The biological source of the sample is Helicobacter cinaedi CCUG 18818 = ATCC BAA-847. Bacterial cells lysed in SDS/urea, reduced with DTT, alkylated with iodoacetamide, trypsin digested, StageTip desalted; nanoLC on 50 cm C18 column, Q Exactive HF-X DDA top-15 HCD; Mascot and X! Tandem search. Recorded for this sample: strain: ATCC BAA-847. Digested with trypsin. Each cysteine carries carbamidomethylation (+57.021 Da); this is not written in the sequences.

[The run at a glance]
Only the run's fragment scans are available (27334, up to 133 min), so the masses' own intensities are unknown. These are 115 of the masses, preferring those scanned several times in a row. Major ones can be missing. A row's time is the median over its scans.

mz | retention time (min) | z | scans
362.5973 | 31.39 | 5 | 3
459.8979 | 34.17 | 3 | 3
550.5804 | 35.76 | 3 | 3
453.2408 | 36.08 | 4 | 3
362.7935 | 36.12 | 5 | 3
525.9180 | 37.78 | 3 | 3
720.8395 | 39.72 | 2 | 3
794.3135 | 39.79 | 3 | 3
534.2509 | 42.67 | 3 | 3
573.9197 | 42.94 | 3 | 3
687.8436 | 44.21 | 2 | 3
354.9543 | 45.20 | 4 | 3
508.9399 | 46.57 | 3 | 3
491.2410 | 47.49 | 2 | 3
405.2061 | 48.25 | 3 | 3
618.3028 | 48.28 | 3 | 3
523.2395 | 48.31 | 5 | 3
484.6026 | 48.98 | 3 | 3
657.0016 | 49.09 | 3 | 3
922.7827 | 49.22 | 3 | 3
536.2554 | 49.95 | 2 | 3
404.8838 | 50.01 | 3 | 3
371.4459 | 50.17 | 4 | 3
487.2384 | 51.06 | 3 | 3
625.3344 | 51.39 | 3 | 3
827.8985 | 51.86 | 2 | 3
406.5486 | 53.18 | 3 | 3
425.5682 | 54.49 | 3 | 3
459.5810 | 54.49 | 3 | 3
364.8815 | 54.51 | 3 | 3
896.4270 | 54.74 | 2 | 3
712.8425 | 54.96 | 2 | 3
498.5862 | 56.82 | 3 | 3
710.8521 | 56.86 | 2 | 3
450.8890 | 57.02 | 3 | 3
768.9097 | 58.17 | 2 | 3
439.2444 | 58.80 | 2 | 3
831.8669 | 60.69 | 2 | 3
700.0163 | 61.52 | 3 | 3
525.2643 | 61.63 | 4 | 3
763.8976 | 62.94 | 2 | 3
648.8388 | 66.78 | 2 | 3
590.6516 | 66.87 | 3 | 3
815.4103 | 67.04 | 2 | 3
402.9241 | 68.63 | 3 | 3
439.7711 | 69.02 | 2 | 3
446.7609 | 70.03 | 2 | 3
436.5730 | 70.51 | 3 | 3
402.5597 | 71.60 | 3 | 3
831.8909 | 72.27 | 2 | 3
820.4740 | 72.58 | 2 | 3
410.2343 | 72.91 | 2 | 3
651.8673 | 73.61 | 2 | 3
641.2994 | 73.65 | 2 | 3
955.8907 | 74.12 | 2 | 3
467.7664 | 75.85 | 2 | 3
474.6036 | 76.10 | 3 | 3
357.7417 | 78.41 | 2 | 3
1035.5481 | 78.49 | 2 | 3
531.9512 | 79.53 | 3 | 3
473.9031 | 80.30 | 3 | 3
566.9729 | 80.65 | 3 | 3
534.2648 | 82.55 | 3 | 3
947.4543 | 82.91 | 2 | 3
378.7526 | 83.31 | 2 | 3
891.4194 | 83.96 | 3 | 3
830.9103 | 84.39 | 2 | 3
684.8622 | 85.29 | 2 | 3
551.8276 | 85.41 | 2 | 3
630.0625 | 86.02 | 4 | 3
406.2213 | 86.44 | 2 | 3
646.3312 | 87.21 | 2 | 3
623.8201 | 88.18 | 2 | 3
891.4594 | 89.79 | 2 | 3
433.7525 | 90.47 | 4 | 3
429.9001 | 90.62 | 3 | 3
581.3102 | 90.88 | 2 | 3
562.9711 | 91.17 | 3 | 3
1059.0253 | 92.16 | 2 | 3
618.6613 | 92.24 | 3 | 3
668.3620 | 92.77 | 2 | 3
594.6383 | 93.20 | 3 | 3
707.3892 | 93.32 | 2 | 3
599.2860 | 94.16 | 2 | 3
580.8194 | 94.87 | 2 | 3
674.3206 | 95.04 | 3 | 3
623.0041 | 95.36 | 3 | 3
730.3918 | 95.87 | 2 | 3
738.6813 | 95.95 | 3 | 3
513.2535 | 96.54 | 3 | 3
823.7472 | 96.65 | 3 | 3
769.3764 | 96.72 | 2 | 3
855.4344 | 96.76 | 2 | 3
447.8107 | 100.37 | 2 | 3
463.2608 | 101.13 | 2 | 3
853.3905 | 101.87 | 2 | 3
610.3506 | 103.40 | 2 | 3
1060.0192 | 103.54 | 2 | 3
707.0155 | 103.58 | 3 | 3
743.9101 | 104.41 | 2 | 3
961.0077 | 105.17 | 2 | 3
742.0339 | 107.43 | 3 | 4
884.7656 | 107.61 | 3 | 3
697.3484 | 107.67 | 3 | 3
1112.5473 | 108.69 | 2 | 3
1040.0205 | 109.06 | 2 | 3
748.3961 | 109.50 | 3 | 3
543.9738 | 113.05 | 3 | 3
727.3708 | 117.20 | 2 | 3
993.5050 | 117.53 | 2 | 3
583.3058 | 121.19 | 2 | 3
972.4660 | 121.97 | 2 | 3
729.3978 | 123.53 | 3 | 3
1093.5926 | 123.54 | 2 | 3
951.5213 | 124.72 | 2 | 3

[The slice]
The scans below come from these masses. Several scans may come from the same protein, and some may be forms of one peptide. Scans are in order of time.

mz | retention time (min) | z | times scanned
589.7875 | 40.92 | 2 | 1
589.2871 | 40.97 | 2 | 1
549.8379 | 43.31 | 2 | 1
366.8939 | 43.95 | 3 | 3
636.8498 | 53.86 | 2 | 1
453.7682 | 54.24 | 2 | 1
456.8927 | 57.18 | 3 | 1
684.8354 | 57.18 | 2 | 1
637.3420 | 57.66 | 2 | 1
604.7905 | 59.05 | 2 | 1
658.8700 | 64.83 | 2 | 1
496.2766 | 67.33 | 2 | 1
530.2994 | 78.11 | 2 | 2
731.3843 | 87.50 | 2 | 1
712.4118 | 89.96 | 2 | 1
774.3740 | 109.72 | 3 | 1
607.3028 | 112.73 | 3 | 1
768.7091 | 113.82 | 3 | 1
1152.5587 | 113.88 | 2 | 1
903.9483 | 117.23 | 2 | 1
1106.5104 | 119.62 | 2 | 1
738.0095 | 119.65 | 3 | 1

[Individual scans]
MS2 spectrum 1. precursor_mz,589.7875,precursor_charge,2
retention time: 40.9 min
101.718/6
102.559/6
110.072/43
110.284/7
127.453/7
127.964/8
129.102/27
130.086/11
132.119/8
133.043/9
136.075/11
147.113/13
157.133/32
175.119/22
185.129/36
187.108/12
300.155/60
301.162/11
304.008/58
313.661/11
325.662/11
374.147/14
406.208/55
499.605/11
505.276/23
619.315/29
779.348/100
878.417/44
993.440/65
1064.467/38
Best hit: IADVCNVGSSR with an M+1 precursor, probability 0.99
Annotation:
101.718/6 n/a
102.559/6 n/a
110.072/43 n/a
110.284/7 n/a
127.453/7 n/a
127.964/8 n/a
129.102/27 n/a
130.086/11 n/a
132.119/8 n/a
133.043/9 Imm-C(cam)
136.075/11 n/a
147.113/13 n/a
157.133/32 a2
175.119/22 y1
185.129/36 b2
187.108/12 n/a
300.155/60 b3
301.162/11 n/a
304.008/58 n/a
313.661/11 n/a
325.662/11 n/a
374.147/14 int. VCN
406.208/55 y4
499.605/11 n/a
505.276/23 y5
619.315/29 y6
779.348/100 y7
878.417/44 y8
993.440/65 y9
1064.467/38 y10

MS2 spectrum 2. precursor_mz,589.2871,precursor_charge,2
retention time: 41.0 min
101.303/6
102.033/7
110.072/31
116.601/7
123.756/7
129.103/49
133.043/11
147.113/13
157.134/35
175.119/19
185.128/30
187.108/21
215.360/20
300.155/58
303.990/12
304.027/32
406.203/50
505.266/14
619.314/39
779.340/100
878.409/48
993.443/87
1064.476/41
Best hit: IADVCNVGSSR, probability 0.99
Annotation:
101.303/6 n/a
102.033/7 n/a
110.072/31 n/a
116.601/7 n/a
123.756/7 n/a
129.103/49 n/a
133.043/11 Imm-C(cam)
147.113/13 n/a
157.134/35 a2
175.119/19 y1
185.128/30 b2
187.108/21 n/a
215.360/20 n/a
300.155/58 b3
303.990/12 n/a
304.027/32 n/a
406.203/50 y4
505.266/14 y5
619.314/39 y6
779.340/100 y7
878.409/48 y8
993.443/87 y9
1064.476/41 y10

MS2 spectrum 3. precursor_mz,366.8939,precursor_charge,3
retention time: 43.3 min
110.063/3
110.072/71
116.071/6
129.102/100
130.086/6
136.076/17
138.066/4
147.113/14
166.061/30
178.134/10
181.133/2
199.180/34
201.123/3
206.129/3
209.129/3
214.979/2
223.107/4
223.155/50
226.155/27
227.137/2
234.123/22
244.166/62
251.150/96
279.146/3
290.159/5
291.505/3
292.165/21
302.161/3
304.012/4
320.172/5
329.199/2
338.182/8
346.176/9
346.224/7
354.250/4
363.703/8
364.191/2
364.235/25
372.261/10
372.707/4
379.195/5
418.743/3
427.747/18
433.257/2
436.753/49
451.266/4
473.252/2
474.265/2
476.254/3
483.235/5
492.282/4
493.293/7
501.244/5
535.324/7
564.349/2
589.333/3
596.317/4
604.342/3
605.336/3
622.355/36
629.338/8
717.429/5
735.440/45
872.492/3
Best hit: LIHLSYKPK, probability 0.99
Annotation:
110.063/3 n/a
110.072/71 Imm-H
116.071/6 n/a
129.102/100 y1-H2O
130.086/6 y1-NH3
136.076/17 Imm-Y
138.066/4 n/a
147.113/14 y1
166.061/30 n/a
178.134/10 n/a
181.133/2 n/a
199.180/34 a2
201.123/3 int. LS
206.129/3 n/a
209.129/3 n/a
214.979/2 n/a
223.107/4 n/a
223.155/50 int. IH-CO
226.155/27 y2-H2O
227.137/2 y2-NH3
234.123/22 n/a
244.166/62 y2
251.150/96 int. IH
279.146/3 n/a
290.159/5 n/a
291.505/3 y7+++
292.165/21 int. YK
302.161/3 n/a
304.012/4 n/a
320.172/5 int. HLS-H2O
329.199/2 y8+++
338.182/8 int. HLS
346.176/9 n/a
346.224/7 b3-H2O
354.250/4 y3-H2O
363.703/8 n/a
364.191/2 n/a
364.235/25 b3
372.261/10 y3
372.707/4 n/a
379.195/5 int. SYK
418.743/3 n/a
427.747/18 y7-H2O++
433.257/2 n/a
436.753/49 y7++
451.266/4 int. IHLS
473.252/2 n/a
474.265/2 n/a
476.254/3 int. SYKP
483.235/5 n/a
492.282/4 int. LSYK
493.293/7 y8++
501.244/5 int. HLSY
535.324/7 y4
564.349/2 b5
589.333/3 n/a
596.317/4 n/a
604.342/3 y5-H2O
605.336/3 n/a
622.355/36 y5
629.338/8 n/a
717.429/5 y6-H2O
735.440/45 y6
872.492/3 y7

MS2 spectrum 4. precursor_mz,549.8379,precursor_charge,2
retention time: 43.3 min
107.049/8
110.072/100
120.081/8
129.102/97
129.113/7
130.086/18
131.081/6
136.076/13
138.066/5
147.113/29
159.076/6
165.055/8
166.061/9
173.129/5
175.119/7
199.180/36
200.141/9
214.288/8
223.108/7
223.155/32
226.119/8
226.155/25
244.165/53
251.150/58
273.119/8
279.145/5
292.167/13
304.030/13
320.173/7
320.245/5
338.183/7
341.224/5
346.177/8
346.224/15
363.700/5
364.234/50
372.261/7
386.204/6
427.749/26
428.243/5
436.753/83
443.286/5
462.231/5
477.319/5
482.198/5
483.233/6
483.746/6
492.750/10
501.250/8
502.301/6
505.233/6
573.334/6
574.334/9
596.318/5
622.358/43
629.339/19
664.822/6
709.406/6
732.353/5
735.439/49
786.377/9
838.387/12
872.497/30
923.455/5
Same neutral mass as scan 3, in a different charge state and at about the same time. Recurring here: that scan's b3, y1, y2, y3, y5, y6, y7 and y7++.
Best hit: LIHLSYKPK, probability 0.99
Annotation:
107.049/8 n/a
110.072/100 Imm-H
120.081/8 n/a
129.102/97 y1-H2O
129.113/7 n/a
130.086/18 y1-NH3
131.081/6 n/a
136.076/13 Imm-Y
138.066/5 n/a
147.113/29 y1
159.076/6 n/a
165.055/8 n/a
166.061/9 n/a
173.129/5 n/a
175.119/7 n/a
199.180/36 a2
200.141/9 n/a
214.288/8 n/a
223.108/7 n/a
223.155/32 int. IH-CO
226.119/8 n/a
226.155/25 y2-H2O
244.165/53 y2
251.150/58 int. IH
273.119/8 n/a
279.145/5 n/a
292.167/13 int. YK
304.030/13 n/a
320.173/7 int. HLS-H2O
320.245/5 n/a
338.183/7 int. HLS
341.224/5 n/a
346.177/8 n/a
346.224/15 b3-H2O
363.700/5 n/a
364.234/50 b3
372.261/7 y3
386.204/6 n/a
427.749/26 y7-H2O++
428.243/5 y7-NH3++
436.753/83 y7++
443.286/5 n/a
462.231/5 n/a
477.319/5 b4
482.198/5 n/a
483.233/6 n/a
483.746/6 n/a
492.750/10 n/a
501.250/8 n/a
502.301/6 n/a
505.233/6 n/a
573.334/6 n/a
574.334/9 n/a
596.318/5 n/a
622.358/43 y5
629.339/19 n/a
664.822/6 n/a
709.406/6 b6-H2O
732.353/5 n/a
735.439/49 y6
786.377/9 n/a
838.387/12 n/a
872.497/30 y7
923.455/5 n/a

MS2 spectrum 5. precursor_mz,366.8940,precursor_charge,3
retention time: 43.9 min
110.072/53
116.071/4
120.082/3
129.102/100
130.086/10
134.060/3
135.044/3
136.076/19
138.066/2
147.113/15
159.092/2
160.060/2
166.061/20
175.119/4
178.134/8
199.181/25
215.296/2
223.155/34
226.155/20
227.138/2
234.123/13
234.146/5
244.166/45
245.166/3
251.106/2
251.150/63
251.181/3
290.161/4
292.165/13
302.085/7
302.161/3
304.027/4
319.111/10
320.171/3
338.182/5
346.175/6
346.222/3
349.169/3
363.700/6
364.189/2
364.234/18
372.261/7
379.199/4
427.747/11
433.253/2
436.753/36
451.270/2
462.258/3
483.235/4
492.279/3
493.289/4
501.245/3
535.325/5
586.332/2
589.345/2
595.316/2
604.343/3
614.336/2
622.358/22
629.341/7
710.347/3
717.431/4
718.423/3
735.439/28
Same precursor as scan 3. Shared peaks include that scan's y1, y2, y3, y4, y5, y6, y7++ and y8++.
Best hit: LIHLSYKPK, probability 0.99
Annotation:
110.072/53 Imm-H
116.071/4 n/a
120.082/3 n/a
129.102/100 y1-H2O
130.086/10 y1-NH3
134.060/3 n/a
135.044/3 n/a
136.076/19 Imm-Y
138.066/2 n/a
147.113/15 y1
159.092/2 n/a
160.060/2 n/a
166.061/20 n/a
175.119/4 n/a
178.134/8 n/a
199.181/25 a2
215.296/2 n/a
223.155/34 int. IH-CO
226.155/20 y2-H2O
227.138/2 y2-NH3
234.123/13 n/a
234.146/5 n/a
244.166/45 y2
245.166/3 n/a
251.106/2 n/a
251.150/63 int. IH
251.181/3 n/a
290.161/4 n/a
292.165/13 int. YK
302.085/7 n/a
302.161/3 n/a
304.027/4 n/a
319.111/10 n/a
320.171/3 int. HLS-H2O
338.182/5 int. HLS
346.175/6 int. LSY-H2O
346.222/3 b3-H2O
349.169/3 n/a
363.700/6 n/a
364.189/2 int. LSY
364.234/18 b3
372.261/7 y3
379.199/4 int. SYK
427.747/11 y7-H2O++
433.253/2 n/a
436.753/36 y7++
451.270/2 int. IHLS
462.258/3 n/a
483.235/4 n/a
492.279/3 int. LSYK
493.289/4 y8++
501.245/3 int. HLSY
535.325/5 y4
586.332/2 n/a
589.345/2 n/a
595.316/2 n/a
604.343/3 y5-H2O
614.336/2 n/a
622.358/22 y5
629.341/7 n/a
710.347/3 n/a
717.431/4 y6-H2O
718.423/3 y6-NH3
735.439/28 y6

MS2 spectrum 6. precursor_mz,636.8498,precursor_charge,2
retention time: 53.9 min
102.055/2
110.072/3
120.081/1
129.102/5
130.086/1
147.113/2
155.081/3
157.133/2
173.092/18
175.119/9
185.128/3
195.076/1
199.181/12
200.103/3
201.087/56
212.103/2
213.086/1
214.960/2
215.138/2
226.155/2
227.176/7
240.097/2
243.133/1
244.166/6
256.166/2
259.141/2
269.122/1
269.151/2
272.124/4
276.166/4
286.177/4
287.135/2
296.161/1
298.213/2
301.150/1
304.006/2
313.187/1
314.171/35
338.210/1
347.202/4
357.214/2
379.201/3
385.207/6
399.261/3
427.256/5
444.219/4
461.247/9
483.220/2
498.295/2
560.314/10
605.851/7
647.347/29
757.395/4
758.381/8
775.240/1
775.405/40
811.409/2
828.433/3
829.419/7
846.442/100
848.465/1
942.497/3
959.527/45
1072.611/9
Best hit: AEIIAQSVNATR, probability 0.99
Annotation:
102.055/2 Imm-E
110.072/3 n/a
120.081/1 n/a
129.102/5 n/a
130.086/1 n/a
147.113/2 n/a
155.081/3 n/a
157.133/2 int. IA-CO
173.092/18 a2
175.119/9 y1
185.128/3 int. IA
195.076/1 n/a
199.181/12 int. II-CO
200.103/3 int. AQ
201.087/56 b2
212.103/2 n/a
213.086/1 n/a
214.960/2 n/a
215.138/2 int. EI-CO
226.155/2 n/a
227.176/7 int. II
240.097/2 n/a
243.133/1 int. EI
244.166/6 n/a
256.166/2 n/a
259.141/2 y2-NH3
269.122/1 int. AQS-H2O
269.151/2 n/a
272.124/4 n/a
276.166/4 y2
286.177/4 a3
287.135/2 int. AQS
296.161/1 b3-H2O
298.213/2 int. IIA
301.150/1 int. SVN
304.006/2 n/a
313.187/1 int. IAQ
314.171/35 b3
338.210/1 n/a
347.202/4 y3
357.214/2 n/a
379.201/3 y7-H2O++
385.207/6 n/a
399.261/3 a4
427.256/5 b4
444.219/4 y4-NH3
461.247/9 y4
483.220/2 n/a
498.295/2 b5
560.314/10 y5
605.851/7 n/a
647.347/29 y6
757.395/4 y7-H2O
758.381/8 y7-NH3
775.240/1 n/a
775.405/40 y7
811.409/2 n/a
828.433/3 y8-H2O
829.419/7 y8-NH3
846.442/100 y8
848.465/1 n/a
942.497/3 y9-NH3
959.527/45 y9
1072.611/9 y10

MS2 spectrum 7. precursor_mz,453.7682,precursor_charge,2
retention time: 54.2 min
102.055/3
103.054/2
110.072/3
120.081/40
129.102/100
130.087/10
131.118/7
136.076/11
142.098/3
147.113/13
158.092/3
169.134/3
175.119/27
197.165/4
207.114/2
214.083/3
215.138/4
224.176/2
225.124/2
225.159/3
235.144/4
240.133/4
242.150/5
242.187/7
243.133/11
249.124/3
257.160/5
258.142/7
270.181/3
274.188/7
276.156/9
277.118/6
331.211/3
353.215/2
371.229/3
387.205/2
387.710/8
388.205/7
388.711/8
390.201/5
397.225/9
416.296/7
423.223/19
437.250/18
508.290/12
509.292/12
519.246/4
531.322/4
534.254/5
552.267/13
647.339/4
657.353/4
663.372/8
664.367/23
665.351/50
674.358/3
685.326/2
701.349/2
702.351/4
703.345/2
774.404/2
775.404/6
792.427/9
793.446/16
Best hit: LKLEFEK, probability 0.50 or IKLEFEK, probability 0.50
Annotation, taking the likeliest candidate:
102.055/3 Imm-E
103.054/2 n/a
110.072/3 n/a
120.081/40 Imm-F
129.102/100 y1-H2O
130.087/10 y1-NH3
131.118/7 n/a
136.076/11 n/a
142.098/3 n/a
147.113/13 y1
158.092/3 n/a
169.134/3 n/a
175.119/27 n/a
197.165/4 n/a
207.114/2 n/a
214.083/3 n/a
215.138/4 n/a
224.176/2 b2-H2O
225.124/2 n/a
225.159/3 b2-NH3
235.144/4 n/a
240.133/4 n/a
242.150/5 n/a
242.187/7 b2
243.133/11 n/a
249.124/3 n/a
257.160/5 n/a
258.142/7 y2-H2O
270.181/3 n/a
274.188/7 n/a
276.156/9 y2
277.118/6 n/a
331.211/3 n/a
353.215/2 n/a
371.229/3 n/a
387.205/2 n/a
387.710/8 n/a
388.205/7 n/a
388.711/8 y6-NH3++
390.201/5 int. LEF
397.225/9 y6++
416.296/7 n/a
423.223/19 y3
437.250/18 n/a
508.290/12 n/a
509.292/12 n/a
519.246/4 int. LEFE
531.322/4 n/a
534.254/5 y4-H2O
552.267/13 y4
647.339/4 y5-H2O
657.353/4 n/a
663.372/8 n/a
664.367/23 n/a
665.351/50 y5
674.358/3 n/a
685.326/2 n/a
701.349/2 n/a
702.351/4 n/a
703.345/2 n/a
774.404/2 n/a
775.404/6 n/a
792.427/9 n/a
793.446/16 y6
Probably co-isolated: KIEESNFAYVR (3+), giving y1 175.119, y2 274.188, b3 371.229, y3 437.250, y4 508.290, b6 701.349

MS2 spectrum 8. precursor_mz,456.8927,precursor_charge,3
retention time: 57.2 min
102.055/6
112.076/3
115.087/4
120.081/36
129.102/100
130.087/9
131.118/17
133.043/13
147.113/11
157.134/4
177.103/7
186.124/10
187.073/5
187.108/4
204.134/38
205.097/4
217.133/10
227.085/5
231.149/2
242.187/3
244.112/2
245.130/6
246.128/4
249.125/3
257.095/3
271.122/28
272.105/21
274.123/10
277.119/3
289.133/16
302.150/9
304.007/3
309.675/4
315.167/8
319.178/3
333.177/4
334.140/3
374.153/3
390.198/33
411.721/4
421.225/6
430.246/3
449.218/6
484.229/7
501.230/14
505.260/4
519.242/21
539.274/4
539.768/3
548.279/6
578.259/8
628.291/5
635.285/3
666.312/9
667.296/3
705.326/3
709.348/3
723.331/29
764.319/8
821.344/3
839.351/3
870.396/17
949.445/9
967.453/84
Best hit: LCKPFGFEGEGK, probability 0.99
Annotation:
102.055/6 Imm-E
112.076/3 n/a
115.087/4 n/a
120.081/36 Imm-F
129.102/100 y1-H2O
130.087/9 y1-NH3
131.118/17 n/a
133.043/13 Imm-C(cam)
147.113/11 y1
157.134/4 n/a
177.103/7 int. FG-CO
186.124/10 y2-H2O
187.073/5 int. EG
187.108/4 y2-NH3
204.134/38 y2
205.097/4 int. FG
217.133/10 int. PF-CO
227.085/5 n/a
231.149/2 n/a
242.187/3 n/a
244.112/2 n/a
245.130/6 int. PF
246.128/4 a2
249.125/3 int. FE-CO
257.095/3 n/a
271.122/28 n/a
272.105/21 n/a
274.123/10 b2
277.119/3 int. FE
289.133/16 int. CK
302.150/9 int. PFG
304.007/3 n/a
309.675/4 n/a
315.167/8 y3-H2O
319.178/3 n/a
333.177/4 y3
334.140/3 int. GFE
374.153/3 n/a
390.198/33 y4
411.721/4 n/a
421.225/6 n/a
430.246/3 int. KPFG
449.218/6 int. PFGF
484.229/7 y9++
501.230/14 y5-H2O
505.260/4 n/a
519.242/21 y5
539.274/4 y10-H2O++
539.768/3 y10-NH3++
548.279/6 y10++
578.259/8 int. PFGFE
628.291/5 y11++
635.285/3 int. PFGFEG
666.312/9 y6
667.296/3 n/a
705.326/3 y7-H2O
709.348/3 n/a
723.331/29 y7
764.319/8 n/a
821.344/3 n/a
839.351/3 n/a
870.396/17 y8
949.445/9 y9-H2O
967.453/84 y9

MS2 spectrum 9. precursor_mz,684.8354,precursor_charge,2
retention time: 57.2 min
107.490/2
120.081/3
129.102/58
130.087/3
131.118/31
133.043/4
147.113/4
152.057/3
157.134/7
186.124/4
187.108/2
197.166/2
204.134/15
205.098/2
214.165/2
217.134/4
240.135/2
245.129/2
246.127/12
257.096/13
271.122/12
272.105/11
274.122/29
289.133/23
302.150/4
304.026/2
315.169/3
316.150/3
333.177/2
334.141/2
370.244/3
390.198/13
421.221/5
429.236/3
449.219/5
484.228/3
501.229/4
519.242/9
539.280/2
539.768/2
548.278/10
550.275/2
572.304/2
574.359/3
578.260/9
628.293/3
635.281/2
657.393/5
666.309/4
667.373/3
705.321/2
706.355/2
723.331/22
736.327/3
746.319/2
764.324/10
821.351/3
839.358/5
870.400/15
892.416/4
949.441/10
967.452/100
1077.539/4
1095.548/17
Same neutral mass as scan 8, in a different charge state and at about the same time. Shared peaks include that scan's y5, y6, y7, y8, y9, y9++, y10++ and y11++.
Best hit: LCKPFGFEGEGK, probability 0.99
Annotation:
107.490/2 n/a
120.081/3 Imm-F
129.102/58 y1-H2O
130.087/3 y1-NH3
131.118/31 n/a
133.043/4 Imm-C(cam)
147.113/4 y1
152.057/3 n/a
157.134/7 n/a
186.124/4 y2-H2O
187.108/2 y2-NH3
197.166/2 n/a
204.134/15 y2
205.098/2 int. FG
214.165/2 n/a
217.134/4 int. PF-CO
240.135/2 n/a
245.129/2 int. PF
246.127/12 a2
257.096/13 n/a
271.122/12 n/a
272.105/11 n/a
274.122/29 b2
289.133/23 int. CK
302.150/4 int. PFG
304.026/2 n/a
315.169/3 y3-H2O
316.150/3 y3-NH3
333.177/2 y3
334.141/2 int. GFE
370.244/3 n/a
390.198/13 y4
421.221/5 n/a
429.236/3 n/a
449.219/5 int. PFGF
484.228/3 y9++
501.229/4 y5-H2O
519.242/9 y5
539.280/2 n/a
539.768/2 y10-NH3++
548.278/10 y10++
550.275/2 n/a
572.304/2 n/a
574.359/3 n/a
578.260/9 int. PFGFE
628.293/3 y11++
635.281/2 int. PFGFEG
657.393/5 n/a
666.309/4 y6
667.373/3 n/a
705.321/2 y7-H2O
706.355/2 n/a
723.331/22 y7
736.327/3 n/a
746.319/2 n/a
764.324/10 n/a
821.351/3 n/a
839.358/5 n/a
870.400/15 y8
892.416/4 n/a
949.441/10 y9-H2O
967.452/100 y9
1077.539/4 y10-H2O
1095.548/17 y10

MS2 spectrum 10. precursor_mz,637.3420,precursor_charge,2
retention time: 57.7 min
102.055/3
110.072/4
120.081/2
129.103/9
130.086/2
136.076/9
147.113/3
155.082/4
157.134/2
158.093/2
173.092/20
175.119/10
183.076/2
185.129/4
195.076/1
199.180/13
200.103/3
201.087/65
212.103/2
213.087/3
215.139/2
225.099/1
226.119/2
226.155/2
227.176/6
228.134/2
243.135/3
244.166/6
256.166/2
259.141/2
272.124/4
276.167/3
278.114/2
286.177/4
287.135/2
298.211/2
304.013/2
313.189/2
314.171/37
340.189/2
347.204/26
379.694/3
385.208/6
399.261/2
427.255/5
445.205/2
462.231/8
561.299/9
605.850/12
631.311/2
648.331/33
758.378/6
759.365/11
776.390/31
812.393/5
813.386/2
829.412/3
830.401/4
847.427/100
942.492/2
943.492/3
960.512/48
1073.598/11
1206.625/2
Compared with scan 6, this peptide measures about 0.98 Da heavier. Recurring here: that scan's b2, b3, b4, y1, y2 and y3. Shifted by that mass: that scan's y4 to 462.231, y5 to 561.299, y6 to 648.331, y7 to 776.390, y8 to 847.427.
Best hit: AEIIAQSVN[+0.9840]ATR, probability 0.99
Annotation:
102.055/3 Imm-E
110.072/4 n/a
120.081/2 n/a
129.103/9 n/a
130.086/2 n/a
136.076/9 n/a
147.113/3 n/a
155.082/4 n/a
157.134/2 int. IA-CO
158.093/2 y1-NH3
173.092/20 a2
175.119/10 y1
183.076/2 b2-H2O
185.129/4 int. IA
195.076/1 n/a
199.180/13 int. II-CO
200.103/3 int. AQ
201.087/65 b2
212.103/2 n/a
213.087/3 n/a
215.139/2 int. EI-CO
225.099/1 n/a
226.119/2 n/a
226.155/2 n/a
227.176/6 int. II
228.134/2 n/a
243.135/3 int. EI
244.166/6 n/a
256.166/2 n/a
259.141/2 y2-NH3
272.124/4 n/a
276.167/3 y2
278.114/2 n/a
286.177/4 a3
287.135/2 int. AQS
298.211/2 int. IIA
304.013/2 n/a
313.189/2 int. IAQ
314.171/37 b3
340.189/2 n/a
347.204/26 y3
379.694/3 y7-H2O++
385.208/6 n/a
399.261/2 a4
427.255/5 b4
445.205/2 y4-NH3
462.231/8 y4
561.299/9 y5
605.850/12 n/a
631.311/2 y6-NH3
648.331/33 y6
758.378/6 y7-H2O
759.365/11 y7-NH3
776.390/31 y7
812.393/5 n/a
813.386/2 n/a
829.412/3 y8-H2O
830.401/4 y8-NH3
847.427/100 y8
942.492/2 y9-H2O
943.492/3 y9-NH3
960.512/48 y9
1073.598/11 y10
1206.625/2 n/a

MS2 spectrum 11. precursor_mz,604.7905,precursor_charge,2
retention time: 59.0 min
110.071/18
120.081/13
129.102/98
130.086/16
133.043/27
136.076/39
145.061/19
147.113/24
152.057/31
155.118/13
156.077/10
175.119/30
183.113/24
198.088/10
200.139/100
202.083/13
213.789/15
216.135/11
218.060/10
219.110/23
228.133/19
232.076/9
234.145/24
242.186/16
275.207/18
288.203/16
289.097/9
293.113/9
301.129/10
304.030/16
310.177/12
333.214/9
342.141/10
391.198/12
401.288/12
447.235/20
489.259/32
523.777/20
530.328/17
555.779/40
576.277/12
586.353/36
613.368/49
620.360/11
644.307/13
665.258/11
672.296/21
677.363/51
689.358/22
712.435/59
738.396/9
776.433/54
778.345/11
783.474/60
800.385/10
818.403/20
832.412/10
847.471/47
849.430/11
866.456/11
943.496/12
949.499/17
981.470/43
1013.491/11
Best hit: SGGCAVM[+15.9949]EIIR, probability 0.99
Annotation:
110.071/18 n/a
120.081/13 n/a
129.102/98 n/a
130.086/16 n/a
133.043/27 Imm-C(cam)
136.076/39 n/a
145.061/19 b2
147.113/24 n/a
152.057/31 n/a
155.118/13 n/a
156.077/10 n/a
175.119/30 y1
183.113/24 n/a
198.088/10 n/a
200.139/100 n/a
202.083/13 b3
213.789/15 n/a
216.135/11 n/a
218.060/10 n/a
219.110/23 n/a
228.133/19 n/a
232.076/9 n/a
234.145/24 n/a
242.186/16 n/a
275.207/18 n/a
288.203/16 y2
289.097/9 n/a
293.113/9 n/a
301.129/10 n/a
304.030/16 n/a
310.177/12 n/a
333.214/9 n/a
342.141/10 n/a
391.198/12 n/a
401.288/12 y3
447.235/20 n/a
489.259/32 n/a
523.777/20 n/a
530.328/17 y4
555.779/40 n/a
576.277/12 n/a
586.353/36 n/a
613.368/49 y5-CH4SO
620.360/11 n/a
644.307/13 n/a
665.258/11 n/a
672.296/21 n/a
677.363/51 y5
689.358/22 n/a
712.435/59 y6-CH4SO
738.396/9 n/a
776.433/54 y6
778.345/11 n/a
783.474/60 y7-CH4SO
800.385/10 n/a
818.403/20 n/a
832.412/10 n/a
847.471/47 y7
849.430/11 n/a
866.456/11 n/a
943.496/12 n/a
949.499/17 n/a
981.470/43 n/a
1013.491/11 n/a

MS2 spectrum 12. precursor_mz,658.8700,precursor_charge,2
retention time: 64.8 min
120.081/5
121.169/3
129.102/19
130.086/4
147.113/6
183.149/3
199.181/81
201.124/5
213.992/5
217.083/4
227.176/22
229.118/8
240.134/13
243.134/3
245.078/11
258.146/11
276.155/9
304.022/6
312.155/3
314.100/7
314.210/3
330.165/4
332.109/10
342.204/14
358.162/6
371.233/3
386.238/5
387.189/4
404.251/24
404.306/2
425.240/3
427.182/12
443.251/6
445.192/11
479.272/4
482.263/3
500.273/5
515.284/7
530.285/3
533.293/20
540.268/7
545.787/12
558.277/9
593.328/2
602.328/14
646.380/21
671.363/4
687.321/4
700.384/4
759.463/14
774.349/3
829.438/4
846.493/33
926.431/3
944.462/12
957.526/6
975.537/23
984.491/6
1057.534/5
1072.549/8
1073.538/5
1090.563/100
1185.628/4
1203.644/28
Best hit: ILDESLLEKEK, probability 0.99
Annotation:
120.081/5 n/a
121.169/3 n/a
129.102/19 y1-H2O
130.086/4 y1-NH3
147.113/6 y1
183.149/3 n/a
199.181/81 a2
201.124/5 int. SL
213.992/5 n/a
217.083/4 int. ES
227.176/22 b2
229.118/8 int. LD
240.134/13 n/a
243.134/3 int. LE
245.078/11 int. DE
258.146/11 y2-H2O
276.155/9 y2
304.022/6 n/a
312.155/3 int. ESL-H2O
314.100/7 int. DES-H2O
314.210/3 a3
330.165/4 int. ESL
332.109/10 int. DES
342.204/14 b3
358.162/6 int. LDE
371.233/3 y6-H2O++
386.238/5 y3-H2O
387.189/4 int. EKE
404.251/24 y3
404.306/2 n/a
425.240/3 n/a
427.182/12 n/a
443.251/6 int. ESLL
445.192/11 int. LDES
479.272/4 y8-H2O++
482.263/3 n/a
500.273/5 int. LEKE
515.284/7 y4-H2O
530.285/3 a5
533.293/20 y4
540.268/7 b5-H2O
545.787/12 y9++
558.277/9 b5
593.328/2 y10-H2O++
602.328/14 y10++
646.380/21 y5
671.363/4 b6
687.321/4 n/a
700.384/4 n/a
759.463/14 y6
774.349/3 n/a
829.438/4 n/a
846.493/33 y7
926.431/3 n/a
944.462/12 n/a
957.526/6 y8-H2O
975.537/23 y8
984.491/6 n/a
1057.534/5 n/a
1072.549/8 y9-H2O
1073.538/5 y9-NH3
1090.563/100 y9
1185.628/4 y10-H2O
1203.644/28 y10

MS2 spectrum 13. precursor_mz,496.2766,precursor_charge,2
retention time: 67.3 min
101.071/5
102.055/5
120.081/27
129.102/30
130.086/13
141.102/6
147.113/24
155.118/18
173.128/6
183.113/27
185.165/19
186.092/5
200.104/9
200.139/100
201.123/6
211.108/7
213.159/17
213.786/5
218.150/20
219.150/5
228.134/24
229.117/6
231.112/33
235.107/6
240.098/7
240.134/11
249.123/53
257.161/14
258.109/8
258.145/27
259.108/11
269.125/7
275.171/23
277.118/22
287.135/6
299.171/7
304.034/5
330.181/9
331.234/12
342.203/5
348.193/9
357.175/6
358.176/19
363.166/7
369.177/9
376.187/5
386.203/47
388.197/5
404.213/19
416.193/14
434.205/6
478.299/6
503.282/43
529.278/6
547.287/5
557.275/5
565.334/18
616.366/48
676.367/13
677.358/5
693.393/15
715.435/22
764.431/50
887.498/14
Best hit: EFVLVEQK, probability 0.99
Annotation:
101.071/5 Imm-Q
102.055/5 a1
120.081/27 Imm-F
129.102/30 y1-H2O
130.086/13 y1-NH3
141.102/6 n/a
147.113/24 y1
155.118/18 n/a
173.128/6 n/a
183.113/27 n/a
185.165/19 n/a
186.092/5 n/a
200.104/9 n/a
200.139/100 n/a
201.123/6 n/a
211.108/7 n/a
213.159/17 n/a
213.786/5 n/a
218.150/20 n/a
219.150/5 n/a
228.134/24 n/a
229.117/6 n/a
231.112/33 n/a
235.107/6 n/a
240.098/7 n/a
240.134/11 n/a
249.123/53 a2
257.161/14 y2-H2O
258.109/8 n/a
258.145/27 y2-NH3
259.108/11 b2-H2O
269.125/7 n/a
275.171/23 y2
277.118/22 b2
287.135/6 n/a
299.171/7 n/a
304.034/5 n/a
330.181/9 n/a
331.234/12 n/a
342.203/5 int. LVE
348.193/9 a3
357.175/6 int. VEQ
358.176/19 b3-H2O
363.166/7 n/a
369.177/9 n/a
376.187/5 b3
386.203/47 y3-H2O
388.197/5 n/a
404.213/19 y3
416.193/14 n/a
434.205/6 n/a
478.299/6 n/a
503.282/43 y4
529.278/6 n/a
547.287/5 n/a
557.275/5 n/a
565.334/18 n/a
616.366/48 y5
676.367/13 n/a
677.358/5 n/a
693.393/15 n/a
715.435/22 y6
764.431/50 n/a
887.498/14 n/a

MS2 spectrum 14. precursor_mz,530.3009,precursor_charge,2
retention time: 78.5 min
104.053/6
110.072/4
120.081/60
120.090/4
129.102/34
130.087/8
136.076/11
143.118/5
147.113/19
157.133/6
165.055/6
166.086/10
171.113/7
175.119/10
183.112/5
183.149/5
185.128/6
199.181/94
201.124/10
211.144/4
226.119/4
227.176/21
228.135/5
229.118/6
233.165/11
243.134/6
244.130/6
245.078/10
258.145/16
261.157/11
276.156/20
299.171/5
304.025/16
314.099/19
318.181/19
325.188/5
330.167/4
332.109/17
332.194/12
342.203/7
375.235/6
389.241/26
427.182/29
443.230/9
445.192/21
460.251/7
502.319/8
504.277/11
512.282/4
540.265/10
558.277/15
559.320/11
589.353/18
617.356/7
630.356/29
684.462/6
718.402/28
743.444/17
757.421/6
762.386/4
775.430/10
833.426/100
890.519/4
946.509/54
Against scan 12, this peptide measures about 257.14 Da lighter. Shared peaks include scan 12's b2, b3, b5, y1 and y2. Moved by the same mass: scan 12's y5 to 389.241 (y3 here), y6 to 502.319 (y4 here), y7 to 589.353 (y5 here), y8 to 718.402 (y6 here), y9 to 833.426 (y7 here).
Best hit: ILDESLLEK, probability 0.99
Annotation:
104.053/6 n/a
110.072/4 n/a
120.081/60 n/a
120.090/4 n/a
129.102/34 y1-H2O
130.087/8 y1-NH3
136.076/11 n/a
143.118/5 n/a
147.113/19 y1
157.133/6 n/a
165.055/6 n/a
166.086/10 n/a
171.113/7 n/a
175.119/10 n/a
183.112/5 int. SL-H2O
183.149/5 n/a
185.128/6 n/a
199.181/94 a2
201.124/10 int. SL
211.144/4 n/a
226.119/4 n/a
227.176/21 b2
228.135/5 n/a
229.118/6 int. LD
233.165/11 n/a
243.134/6 int. LE
244.130/6 n/a
245.078/10 int. DE
258.145/16 y2-H2O
261.157/11 n/a
276.156/20 y2
299.171/5 n/a
304.025/16 n/a
314.099/19 int. DES-H2O
318.181/19 n/a
325.188/5 n/a
330.167/4 int. ESL
332.109/17 int. DES
332.194/12 n/a
342.203/7 b3
375.235/6 n/a
389.241/26 y3
427.182/29 n/a
443.230/9 n/a
445.192/21 int. LDES
460.251/7 n/a
502.319/8 y4
504.277/11 n/a
512.282/4 n/a
540.265/10 b5-H2O
558.277/15 b5
559.320/11 n/a
589.353/18 y5
617.356/7 n/a
630.356/29 n/a
684.462/6 n/a
718.402/28 y6
743.444/17 n/a
757.421/6 n/a
762.386/4 n/a
775.430/10 n/a
833.426/100 y7
890.519/4 n/a
946.509/54 y8
Probably co-isolated: LGFLAVQANK (2+), giving b2 171.113, y2 261.157, b3 318.181, y3 332.194, y4 460.251, y5 559.320, y6 630.356, y7 743.444

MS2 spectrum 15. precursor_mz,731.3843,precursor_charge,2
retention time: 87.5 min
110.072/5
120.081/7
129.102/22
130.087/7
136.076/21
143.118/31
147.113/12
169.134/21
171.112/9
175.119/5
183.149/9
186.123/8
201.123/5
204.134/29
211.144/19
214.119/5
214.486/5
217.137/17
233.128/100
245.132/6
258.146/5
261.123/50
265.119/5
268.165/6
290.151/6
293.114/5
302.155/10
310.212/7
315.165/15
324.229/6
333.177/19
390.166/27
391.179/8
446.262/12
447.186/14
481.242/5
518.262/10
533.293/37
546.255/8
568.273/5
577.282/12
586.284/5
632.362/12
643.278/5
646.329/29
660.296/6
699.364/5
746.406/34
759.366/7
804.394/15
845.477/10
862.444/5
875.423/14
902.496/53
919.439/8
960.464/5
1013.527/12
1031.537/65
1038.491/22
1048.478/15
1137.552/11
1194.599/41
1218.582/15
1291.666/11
Best hit: GLPYEGVNVSIEGK, probability 0.99
Annotation:
110.072/5 n/a
120.081/7 n/a
129.102/22 y1-H2O
130.087/7 y1-NH3
136.076/21 Imm-Y
143.118/31 a2
147.113/12 y1
169.134/21 n/a
171.112/9 b2
175.119/5 n/a
183.149/9 int. LP-CO
186.123/8 y2-H2O
201.123/5 int. SI
204.134/29 y2
211.144/19 int. LP
214.119/5 int. VN
214.486/5 n/a
217.137/17 n/a
233.128/100 int. PY-CO
245.132/6 n/a
258.146/5 n/a
261.123/50 int. PY
265.119/5 int. YE-CO
268.165/6 b3
290.151/6 n/a
293.114/5 int. YE
302.155/10 n/a
310.212/7 n/a
315.165/15 y3-H2O
324.229/6 n/a
333.177/19 y3
390.166/27 int. PYE
391.179/8 n/a
446.262/12 y4
447.186/14 int. PYEG
481.242/5 n/a
518.262/10 n/a
533.293/37 y5
546.255/8 int. PYEGV
568.273/5 n/a
577.282/12 n/a
586.284/5 n/a
632.362/12 y6
643.278/5 n/a
646.329/29 y12++
660.296/6 int. PYEGVN
699.364/5 n/a
746.406/34 y7
759.366/7 n/a
804.394/15 n/a
845.477/10 y8
862.444/5 n/a
875.423/14 n/a
902.496/53 y9
919.439/8 n/a
960.464/5 n/a
1013.527/12 y10-H2O
1031.537/65 y10
1038.491/22 n/a
1048.478/15 n/a
1137.552/11 n/a
1194.599/41 y11
1218.582/15 n/a
1291.666/11 y12
Probably co-isolated: LMGIEDNISVDEK (2+), giving b2 245.132, b3 302.155, y5 577.282, y8 919.439, y9 1048.478, y11 1218.582

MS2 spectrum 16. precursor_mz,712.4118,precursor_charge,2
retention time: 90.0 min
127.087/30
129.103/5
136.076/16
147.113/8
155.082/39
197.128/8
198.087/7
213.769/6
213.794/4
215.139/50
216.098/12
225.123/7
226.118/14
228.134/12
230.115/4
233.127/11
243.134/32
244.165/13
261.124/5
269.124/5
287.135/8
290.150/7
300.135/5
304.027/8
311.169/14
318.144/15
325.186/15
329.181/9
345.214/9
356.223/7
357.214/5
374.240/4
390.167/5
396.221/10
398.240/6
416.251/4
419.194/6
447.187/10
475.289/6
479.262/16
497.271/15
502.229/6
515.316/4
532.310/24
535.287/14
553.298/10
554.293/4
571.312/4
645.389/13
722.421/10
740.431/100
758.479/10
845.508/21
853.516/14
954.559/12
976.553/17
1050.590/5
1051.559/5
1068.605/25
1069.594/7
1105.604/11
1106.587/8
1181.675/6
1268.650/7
Best hit: ELINTIPQVATPK, probability 0.99
Annotation:
127.087/30 n/a
129.103/5 y1-H2O
136.076/16 n/a
147.113/8 y1
155.082/39 n/a
197.128/8 n/a
198.087/7 int. NT-H2O
213.769/6 n/a
213.794/4 n/a
215.139/50 a2
216.098/12 int. NT
225.123/7 b2-H2O
226.118/14 int. PQ
228.134/12 int. IN
230.115/4 n/a
233.127/11 n/a
243.134/32 b2
244.165/13 y2
261.124/5 n/a
269.124/5 n/a
287.135/8 n/a
290.150/7 n/a
300.135/5 n/a
304.027/8 n/a
311.169/14 int. INT-H2O
318.144/15 n/a
325.186/15 int. PQV
329.181/9 int. INT
345.214/9 y3
356.223/7 n/a
357.214/5 n/a
374.240/4 n/a
390.167/5 n/a
396.221/10 n/a
398.240/6 y4-H2O
416.251/4 y4
419.194/6 n/a
447.187/10 n/a
475.289/6 n/a
479.262/16 n/a
497.271/15 int. PQVAT
502.229/6 n/a
515.316/4 y5
532.310/24 n/a
535.287/14 n/a
553.298/10 b5-H2O
554.293/4 n/a
571.312/4 b5
645.389/13 n/a
722.421/10 y7-H2O
740.431/100 y7
758.479/10 n/a
845.508/21 n/a
853.516/14 y8
954.559/12 y9
976.553/17 n/a
1050.590/5 y10-H2O
1051.559/5 n/a
1068.605/25 y10
1069.594/7 n/a
1105.604/11 n/a
1106.587/8 n/a
1181.675/6 n/a
1268.650/7 n/a
Probably co-isolated: GPYEMSLIGTQVK (2+), giving b2 155.082, b3 318.144, y3 374.240, b4 447.187, y4 475.289, y5 532.310, y6 645.389, y7 758.479, y8 845.508, y9 976.553, y11 1268.650

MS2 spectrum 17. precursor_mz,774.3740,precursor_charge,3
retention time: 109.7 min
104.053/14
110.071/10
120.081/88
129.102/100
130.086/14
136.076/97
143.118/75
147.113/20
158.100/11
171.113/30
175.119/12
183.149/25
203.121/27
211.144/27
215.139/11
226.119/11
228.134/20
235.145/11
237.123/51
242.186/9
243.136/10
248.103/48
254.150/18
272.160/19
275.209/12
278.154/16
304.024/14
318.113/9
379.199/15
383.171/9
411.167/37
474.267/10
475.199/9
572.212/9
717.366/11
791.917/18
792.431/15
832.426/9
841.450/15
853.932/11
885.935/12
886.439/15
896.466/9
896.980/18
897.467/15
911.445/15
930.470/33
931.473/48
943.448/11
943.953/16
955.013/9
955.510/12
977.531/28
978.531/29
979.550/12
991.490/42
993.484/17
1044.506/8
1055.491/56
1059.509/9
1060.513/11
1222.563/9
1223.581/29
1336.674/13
Best hit: GLTYDCGGLSLKPADFM[+15.9949]VTMK with an M+1 precursor, probability 0.90
Annotation:
104.053/14 Imm-M
110.071/10 n/a
120.081/88 Imm-F
129.102/100 y1-H2O
130.086/14 y1-NH3
136.076/97 Imm-Y
143.118/75 a2
147.113/20 y1
158.100/11 n/a
171.113/30 b2
175.119/12 n/a
183.149/25 n/a
203.121/27 n/a
211.144/27 n/a
215.139/11 n/a
226.119/11 n/a
228.134/20 int. GGL
235.145/11 n/a
237.123/51 n/a
242.186/9 n/a
243.136/10 n/a
248.103/48 n/a
254.150/18 b3-H2O
272.160/19 b3
275.209/12 n/a
278.154/16 y2
304.024/14 n/a
318.113/9 n/a
379.199/15 y3
383.171/9 n/a
411.167/37 n/a
474.267/10 n/a
475.199/9 n/a
572.212/9 n/a
717.366/11 b14++
791.917/18 n/a
792.431/15 n/a
832.426/9 n/a
841.450/15 n/a
853.932/11 y16-CH4SO++
885.935/12 y16++
886.439/15 y16++ 13C
896.466/9 n/a
896.980/18 n/a
897.467/15 n/a
911.445/15 y17-CH4SO++
930.470/33 n/a
931.473/48 n/a
943.448/11 y17++
943.953/16 y17++ 13C
955.013/9 n/a
955.510/12 n/a
977.531/28 n/a
978.531/29 n/a
979.550/12 n/a
991.490/42 y9-CH4SO
993.484/17 n/a
1044.506/8 n/a
1055.491/56 y9
1059.509/9 n/a
1060.513/11 n/a
1222.563/9 n/a
1223.581/29 n/a
1336.674/13 n/a

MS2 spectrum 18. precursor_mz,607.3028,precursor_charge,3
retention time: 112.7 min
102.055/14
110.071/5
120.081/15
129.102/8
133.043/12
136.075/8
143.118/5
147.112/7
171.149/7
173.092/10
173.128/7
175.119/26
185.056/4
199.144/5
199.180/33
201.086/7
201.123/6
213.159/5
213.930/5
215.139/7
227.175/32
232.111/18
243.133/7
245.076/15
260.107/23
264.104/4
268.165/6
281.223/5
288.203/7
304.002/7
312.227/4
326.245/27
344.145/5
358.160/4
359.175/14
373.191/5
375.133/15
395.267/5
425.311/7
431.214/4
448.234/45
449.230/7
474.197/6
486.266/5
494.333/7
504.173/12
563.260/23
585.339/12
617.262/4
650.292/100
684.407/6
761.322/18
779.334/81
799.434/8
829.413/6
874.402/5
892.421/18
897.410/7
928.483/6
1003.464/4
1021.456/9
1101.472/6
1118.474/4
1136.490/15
Best hit: ILVVCVDELESDCLR, probability 0.99
Annotation:
102.055/14 Imm-E
110.071/5 n/a
120.081/15 n/a
129.102/8 n/a
133.043/12 Imm-C(cam)
136.075/8 n/a
143.118/5 n/a
147.112/7 n/a
171.149/7 int. VV-CO
173.092/10 n/a
173.128/7 n/a
175.119/26 y1
185.056/4 n/a
199.144/5 int. VV
199.180/33 a2
201.086/7 n/a
201.123/6 n/a
213.159/5 int. LV
213.930/5 n/a
215.139/7 int. EL-CO
227.175/32 b2
232.111/18 int. VC-CO
243.133/7 int. EL
245.076/15 int. DE
260.107/23 int. VC
264.104/4 n/a
268.165/6 n/a
281.223/5 n/a
288.203/7 y2
304.002/7 n/a
312.227/4 int. LVV
326.245/27 b3
344.145/5 int. VDE
358.160/4 int. DEL
359.175/14 int. VVC
373.191/5 n/a
375.133/15 int. CVD
395.267/5 n/a
425.311/7 b4
431.214/4 n/a
448.234/45 y3
449.230/7 n/a
474.197/6 n/a
486.266/5 n/a
494.333/7 n/a
504.173/12 int. CVDE
563.260/23 y4
585.339/12 b5
617.262/4 n/a
650.292/100 y5
684.407/6 b6
761.322/18 y6-H2O
779.334/81 y6
799.434/8 b7
829.413/6 n/a
874.402/5 y7-H2O
892.421/18 y7
897.410/7 n/a
928.483/6 b8
1003.464/4 n/a
1021.456/9 y8
1101.472/6 n/a
1118.474/4 y9-H2O
1136.490/15 y9

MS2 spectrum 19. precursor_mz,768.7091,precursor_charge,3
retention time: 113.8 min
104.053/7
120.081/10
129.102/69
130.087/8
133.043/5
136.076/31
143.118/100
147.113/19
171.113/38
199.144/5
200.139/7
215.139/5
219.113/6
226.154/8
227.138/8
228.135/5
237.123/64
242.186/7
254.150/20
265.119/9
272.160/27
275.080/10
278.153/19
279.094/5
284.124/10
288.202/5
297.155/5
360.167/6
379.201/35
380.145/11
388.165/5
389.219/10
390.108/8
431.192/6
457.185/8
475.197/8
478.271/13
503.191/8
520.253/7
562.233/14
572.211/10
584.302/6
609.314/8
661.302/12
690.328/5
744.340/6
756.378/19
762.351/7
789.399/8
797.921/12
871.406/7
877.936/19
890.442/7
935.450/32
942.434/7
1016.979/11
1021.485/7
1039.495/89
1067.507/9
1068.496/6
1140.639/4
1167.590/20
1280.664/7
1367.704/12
Best hit: GLTYDCGGLSLKPADFMVTMK, probability 0.99
Annotation:
104.053/7 Imm-M
120.081/10 Imm-F
129.102/69 y1-H2O
130.087/8 y1-NH3
133.043/5 Imm-C(cam)
136.076/31 Imm-Y
143.118/100 a2
147.113/19 y1
171.113/38 b2
199.144/5 n/a
200.139/7 n/a
215.139/5 int. LT
219.113/6 n/a
226.154/8 int. KP
227.138/8 n/a
228.135/5 int. GGL
237.123/64 int. TY-CO
242.186/7 int. LK
254.150/20 b3-H2O
265.119/9 int. TY
272.160/27 b3
275.080/10 int. CGG
278.153/19 y2
279.094/5 n/a
284.124/10 int. PAD
288.202/5 n/a
297.155/5 n/a
360.167/6 n/a
379.201/35 y3
380.145/11 int. TYD
388.165/5 int. CGGL
389.219/10 n/a
390.108/8 int. DCGG
431.192/6 int. PADF
457.185/8 n/a
475.197/8 n/a
478.271/13 y4
503.191/8 n/a
520.253/7 y9++
562.233/14 int. PADFM
572.211/10 n/a
584.302/6 y10++
609.314/8 y5
661.302/12 int. PADFMV
690.328/5 n/a
744.340/6 n/a
756.378/19 y6
762.351/7 n/a
789.399/8 y15-NH3++
797.921/12 y15++
871.406/7 y7
877.936/19 y16++
890.442/7 n/a
935.450/32 y17++
942.434/7 y8
1016.979/11 y18++
1021.485/7 y9-H2O
1039.495/89 y9
1067.507/9 y19++
1068.496/6 n/a
1140.639/4 n/a
1167.590/20 y10
1280.664/7 y11
1367.704/12 y12

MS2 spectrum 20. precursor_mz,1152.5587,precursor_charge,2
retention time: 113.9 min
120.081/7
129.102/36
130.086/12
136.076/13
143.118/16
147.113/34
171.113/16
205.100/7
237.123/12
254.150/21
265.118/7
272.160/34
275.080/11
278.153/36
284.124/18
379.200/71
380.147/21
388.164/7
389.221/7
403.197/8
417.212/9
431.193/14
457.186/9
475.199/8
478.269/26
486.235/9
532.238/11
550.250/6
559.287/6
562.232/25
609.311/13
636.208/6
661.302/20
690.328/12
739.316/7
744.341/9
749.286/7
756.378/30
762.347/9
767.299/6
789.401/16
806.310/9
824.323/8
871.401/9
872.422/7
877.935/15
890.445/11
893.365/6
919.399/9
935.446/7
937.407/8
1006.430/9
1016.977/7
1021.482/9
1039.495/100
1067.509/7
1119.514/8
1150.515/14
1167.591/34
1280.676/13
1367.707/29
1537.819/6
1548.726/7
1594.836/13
The same neutral mass as scan 19, in a different charge state and at about the same time. The peaks in common include scan 19's y9, y10, y11, y12, y16++, y17++, y18++ and y19++.
Best hit: GLTYDCGGLSLKPADFMVTMK, probability 0.99
Annotation:
120.081/7 Imm-F
129.102/36 y1-H2O
130.086/12 y1-NH3
136.076/13 Imm-Y
143.118/16 a2
147.113/34 y1
171.113/16 b2
205.100/7 n/a
237.123/12 int. TY-CO
254.150/21 b3-H2O
265.118/7 int. TY
272.160/34 b3
275.080/11 int. CGG
278.153/36 y2
284.124/18 int. PAD
379.200/71 y3
380.147/21 int. TYD
388.164/7 int. CGGL
389.221/7 n/a
403.197/8 n/a
417.212/9 b4-H2O
431.193/14 int. PADF
457.186/9 n/a
475.199/8 n/a
478.269/26 y4
486.235/9 n/a
532.238/11 b5-H2O
550.250/6 b5
559.287/6 n/a
562.232/25 int. PADFM
609.311/13 y5
636.208/6 n/a
661.302/20 int. PADFMV
690.328/12 n/a
739.316/7 n/a
744.341/9 n/a
749.286/7 b7-H2O
756.378/30 y6
762.347/9 n/a
767.299/6 b7
789.401/16 y15-NH3++
806.310/9 b8-H2O
824.323/8 b8
871.401/9 y7
872.422/7 n/a
877.935/15 y16++
890.445/11 n/a
893.365/6 n/a
919.399/9 b9-H2O
935.446/7 y17++
937.407/8 b9
1006.430/9 b10-H2O
1016.977/7 y18++
1021.482/9 y9-H2O
1039.495/100 y9
1067.509/7 y19++
1119.514/8 b11-H2O
1150.515/14 n/a
1167.591/34 y10
1280.676/13 y11
1367.707/29 y12
1537.819/6 y14
1548.726/7 b15
1594.836/13 y15

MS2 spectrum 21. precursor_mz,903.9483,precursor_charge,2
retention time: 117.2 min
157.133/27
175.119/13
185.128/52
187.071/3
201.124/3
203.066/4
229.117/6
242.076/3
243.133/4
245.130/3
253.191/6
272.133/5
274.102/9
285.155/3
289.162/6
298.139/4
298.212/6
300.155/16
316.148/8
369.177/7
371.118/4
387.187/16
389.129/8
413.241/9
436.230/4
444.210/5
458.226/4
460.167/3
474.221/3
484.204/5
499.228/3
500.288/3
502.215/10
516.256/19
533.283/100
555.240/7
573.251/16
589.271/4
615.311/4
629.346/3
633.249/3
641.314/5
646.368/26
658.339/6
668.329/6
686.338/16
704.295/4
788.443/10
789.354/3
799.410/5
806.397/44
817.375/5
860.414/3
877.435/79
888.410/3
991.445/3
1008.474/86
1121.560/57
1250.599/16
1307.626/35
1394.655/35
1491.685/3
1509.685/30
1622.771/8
Best hit: IALDSGELMACLPFNR, probability 0.99
Annotation:
157.133/27 a2
175.119/13 y1
185.128/52 b2
187.071/3 int. GE
201.124/3 int. LD-CO
203.066/4 int. DS
229.117/6 int. LD
242.076/3 n/a
243.133/4 int. EL
245.130/3 int. LM
253.191/6 n/a
272.133/5 y2-NH3
274.102/9 int. SGE
285.155/3 n/a
289.162/6 y2
298.139/4 int. LDS-H2O
298.212/6 b3
300.155/16 int. ALD
316.148/8 int. LDS
369.177/7 n/a
371.118/4 n/a
387.187/16 int. ALDS
389.129/8 int. DSGE
413.241/9 b4
436.230/4 y3
444.210/5 n/a
458.226/4 n/a
460.167/3 n/a
474.221/3 n/a
484.204/5 n/a
499.228/3 n/a
500.288/3 n/a
502.215/10 n/a
516.256/19 y4-NH3
533.283/100 y4
555.240/7 n/a
573.251/16 n/a
589.271/4 n/a
615.311/4 n/a
629.346/3 y5-NH3
633.249/3 n/a
641.314/5 n/a
646.368/26 y5
658.339/6 a7
668.329/6 b7-H2O
686.338/16 b7
704.295/4 n/a
788.443/10 n/a
789.354/3 n/a
799.410/5 n/a
806.397/44 y6
817.375/5 n/a
860.414/3 y7-NH3
877.435/79 y7
888.410/3 n/a
991.445/3 y8-NH3
1008.474/86 y8
1121.560/57 y9
1250.599/16 y10
1307.626/35 y11
1394.655/35 y12
1491.685/3 n/a
1509.685/30 y13
1622.771/8 y14

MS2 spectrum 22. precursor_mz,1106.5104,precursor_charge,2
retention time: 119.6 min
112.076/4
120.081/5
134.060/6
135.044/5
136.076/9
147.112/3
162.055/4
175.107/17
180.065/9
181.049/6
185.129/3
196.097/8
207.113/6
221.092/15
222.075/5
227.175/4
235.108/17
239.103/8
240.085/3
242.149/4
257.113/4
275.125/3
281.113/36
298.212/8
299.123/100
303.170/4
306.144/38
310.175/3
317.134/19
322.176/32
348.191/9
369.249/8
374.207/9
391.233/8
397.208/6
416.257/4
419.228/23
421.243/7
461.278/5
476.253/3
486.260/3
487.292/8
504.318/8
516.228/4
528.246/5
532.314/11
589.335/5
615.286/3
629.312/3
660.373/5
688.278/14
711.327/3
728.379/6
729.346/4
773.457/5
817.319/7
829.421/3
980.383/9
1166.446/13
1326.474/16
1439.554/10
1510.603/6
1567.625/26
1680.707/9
Best hit: AYALLLGALCGEYECMSYK, probability 0.99
Annotation:
112.076/4 n/a
120.081/5 n/a
134.060/6 n/a
135.044/5 n/a
136.076/9 Imm-Y
147.112/3 y1
162.055/4 n/a
175.107/17 n/a
180.065/9 n/a
181.049/6 n/a
185.129/3 n/a
196.097/8 n/a
207.113/6 a2
221.092/15 n/a
222.075/5 n/a
227.175/4 n/a
235.108/17 b2
239.103/8 n/a
240.085/3 n/a
242.149/4 int. LGA
257.113/4 n/a
275.125/3 n/a
281.113/36 n/a
298.212/8 int. ALL
299.123/100 n/a
303.170/4 n/a
306.144/38 b3
310.175/3 y2
317.134/19 n/a
322.176/32 n/a
348.191/9 int. YAL
369.249/8 n/a
374.207/9 n/a
391.233/8 a4
397.208/6 y3
416.257/4 n/a
419.228/23 b4
421.243/7 n/a
461.278/5 int. YALL
476.253/3 n/a
486.260/3 n/a
487.292/8 n/a
504.318/8 a5
516.228/4 n/a
528.246/5 y4
532.314/11 b5
589.335/5 n/a
615.286/3 n/a
629.312/3 n/a
660.373/5 n/a
688.278/14 y5
711.327/3 n/a
728.379/6 n/a
729.346/4 n/a
773.457/5 b8
817.319/7 y6
829.421/3 n/a
980.383/9 y7
1166.446/13 y9
1326.474/16 y10
1439.554/10 y11
1510.603/6 y12
1567.625/26 y13
1680.707/9 y14

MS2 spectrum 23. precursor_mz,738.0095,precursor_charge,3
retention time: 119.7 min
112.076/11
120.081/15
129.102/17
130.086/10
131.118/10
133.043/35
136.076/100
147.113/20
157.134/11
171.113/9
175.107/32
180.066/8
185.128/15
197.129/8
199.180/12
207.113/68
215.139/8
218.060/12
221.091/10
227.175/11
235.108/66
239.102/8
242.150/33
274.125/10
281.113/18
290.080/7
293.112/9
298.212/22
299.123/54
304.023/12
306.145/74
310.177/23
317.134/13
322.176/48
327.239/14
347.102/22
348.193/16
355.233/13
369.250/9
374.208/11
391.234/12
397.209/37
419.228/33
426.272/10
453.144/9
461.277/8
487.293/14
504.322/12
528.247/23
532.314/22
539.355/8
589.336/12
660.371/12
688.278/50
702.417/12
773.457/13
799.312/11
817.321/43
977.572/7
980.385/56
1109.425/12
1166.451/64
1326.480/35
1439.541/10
Same neutral mass as scan 22, at another charge and at about the same time. Shared peaks include scan 22's y2, y3, y4, y5, y6, y7, y9 and y10.
Best hit: AYALLLGALCGEYECMSYK, probability 0.98
Annotation:
112.076/11 n/a
120.081/15 n/a
129.102/17 y1-H2O
130.086/10 y1-NH3
131.118/10 n/a
133.043/35 Imm-C(cam)
136.076/100 Imm-Y
147.113/20 y1
157.134/11 int. AL-CO
171.113/9 int. LG
175.107/32 n/a
180.066/8 n/a
185.128/15 int. AL
197.129/8 n/a
199.180/12 int. LL-CO
207.113/68 a2
215.139/8 n/a
218.060/12 int. CG
221.091/10 n/a
227.175/11 int. LL
235.108/66 b2
239.102/8 n/a
242.150/33 int. LGA
274.125/10 n/a
281.113/18 n/a
290.080/7 int. EC
293.112/9 int. EY
298.212/22 int. ALL
299.123/54 n/a
304.023/12 n/a
306.145/74 b3
310.177/23 y2
317.134/13 n/a
322.176/48 n/a
327.239/14 n/a
347.102/22 int. CGE
348.193/16 int. YAL
355.233/13 int. LLGA
369.250/9 n/a
374.208/11 n/a
391.234/12 a4
397.209/37 y3
419.228/33 b4
426.272/10 n/a
453.144/9 int. YEC
461.277/8 int. YALL
487.293/14 n/a
504.322/12 n/a
528.247/23 y4
532.314/22 b5
539.355/8 n/a
589.336/12 n/a
660.371/12 n/a
688.278/50 y5
702.417/12 b7
773.457/13 b8
799.312/11 y6-H2O
817.321/43 y6
977.572/7 n/a
980.385/56 y7
1109.425/12 y8
1166.451/64 y9
1326.480/35 y10
1439.541/10 n/a

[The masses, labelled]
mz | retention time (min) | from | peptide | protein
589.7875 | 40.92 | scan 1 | IADVCNVGSSR with an M+1 precursor | pepA
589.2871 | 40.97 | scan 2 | IADVCNVGSSR | pepA
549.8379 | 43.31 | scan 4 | LIHLSYKPK | pepA
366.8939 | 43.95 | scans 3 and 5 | LIHLSYKPK | pepA
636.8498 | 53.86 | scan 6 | AEIIAQSVNATR | pepA
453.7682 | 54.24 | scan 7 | LKLEFEK (I or L uncertain) | pepA
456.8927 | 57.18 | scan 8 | LCKPFGFEGEGK | pepA
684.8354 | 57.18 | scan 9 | LCKPFGFEGEGK | pepA
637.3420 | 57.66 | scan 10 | AEIIAQSVN[+0.9840]ATR | pepA
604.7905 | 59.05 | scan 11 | SGGCAVM[+15.9949]EIIR | pepA
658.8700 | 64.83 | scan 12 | ILDESLLEKEK | pepA
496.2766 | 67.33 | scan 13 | EFVLVEQK | pepA
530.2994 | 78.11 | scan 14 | ILDESLLEK | pepA
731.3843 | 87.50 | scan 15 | GLPYEGVNVSIEGK | pepA
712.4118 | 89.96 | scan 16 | ELINTIPQVATPK | pepA
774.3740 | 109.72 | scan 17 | GLTYDCGGLSLKPADFM[+15.9949]VTMK with an M+1 precursor | pepA
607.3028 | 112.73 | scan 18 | ILVVCVDELESDCLR | pepA
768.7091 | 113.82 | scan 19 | GLTYDCGGLSLKPADFMVTMK | pepA
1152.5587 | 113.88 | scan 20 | GLTYDCGGLSLKPADFMVTMK | pepA
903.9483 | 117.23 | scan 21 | IALDSGELMACLPFNR | pepA
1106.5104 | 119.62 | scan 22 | AYALLLGALCGEYECMSYK | pepA
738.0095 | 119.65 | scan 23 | AYALLLGALCGEYECMSYK | pepA

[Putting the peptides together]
- Scans 1, 2, 3, 4, 5, 6, 7, 8, 9, 10, 11, 12, 13, 14, 15, 16, 17, 18, 19, 20, 21, 22 and 23: 15 peptides of Probable cytosol aminopeptidase (pepA, A0ABN0BAT5). These scans cover residues 34-45, 53-67, 79-92, 98-116, 126-133, 144-168, 188-198, 215-223, 235-255, 259-269, 366-388 and 398-408 of its 472 residues.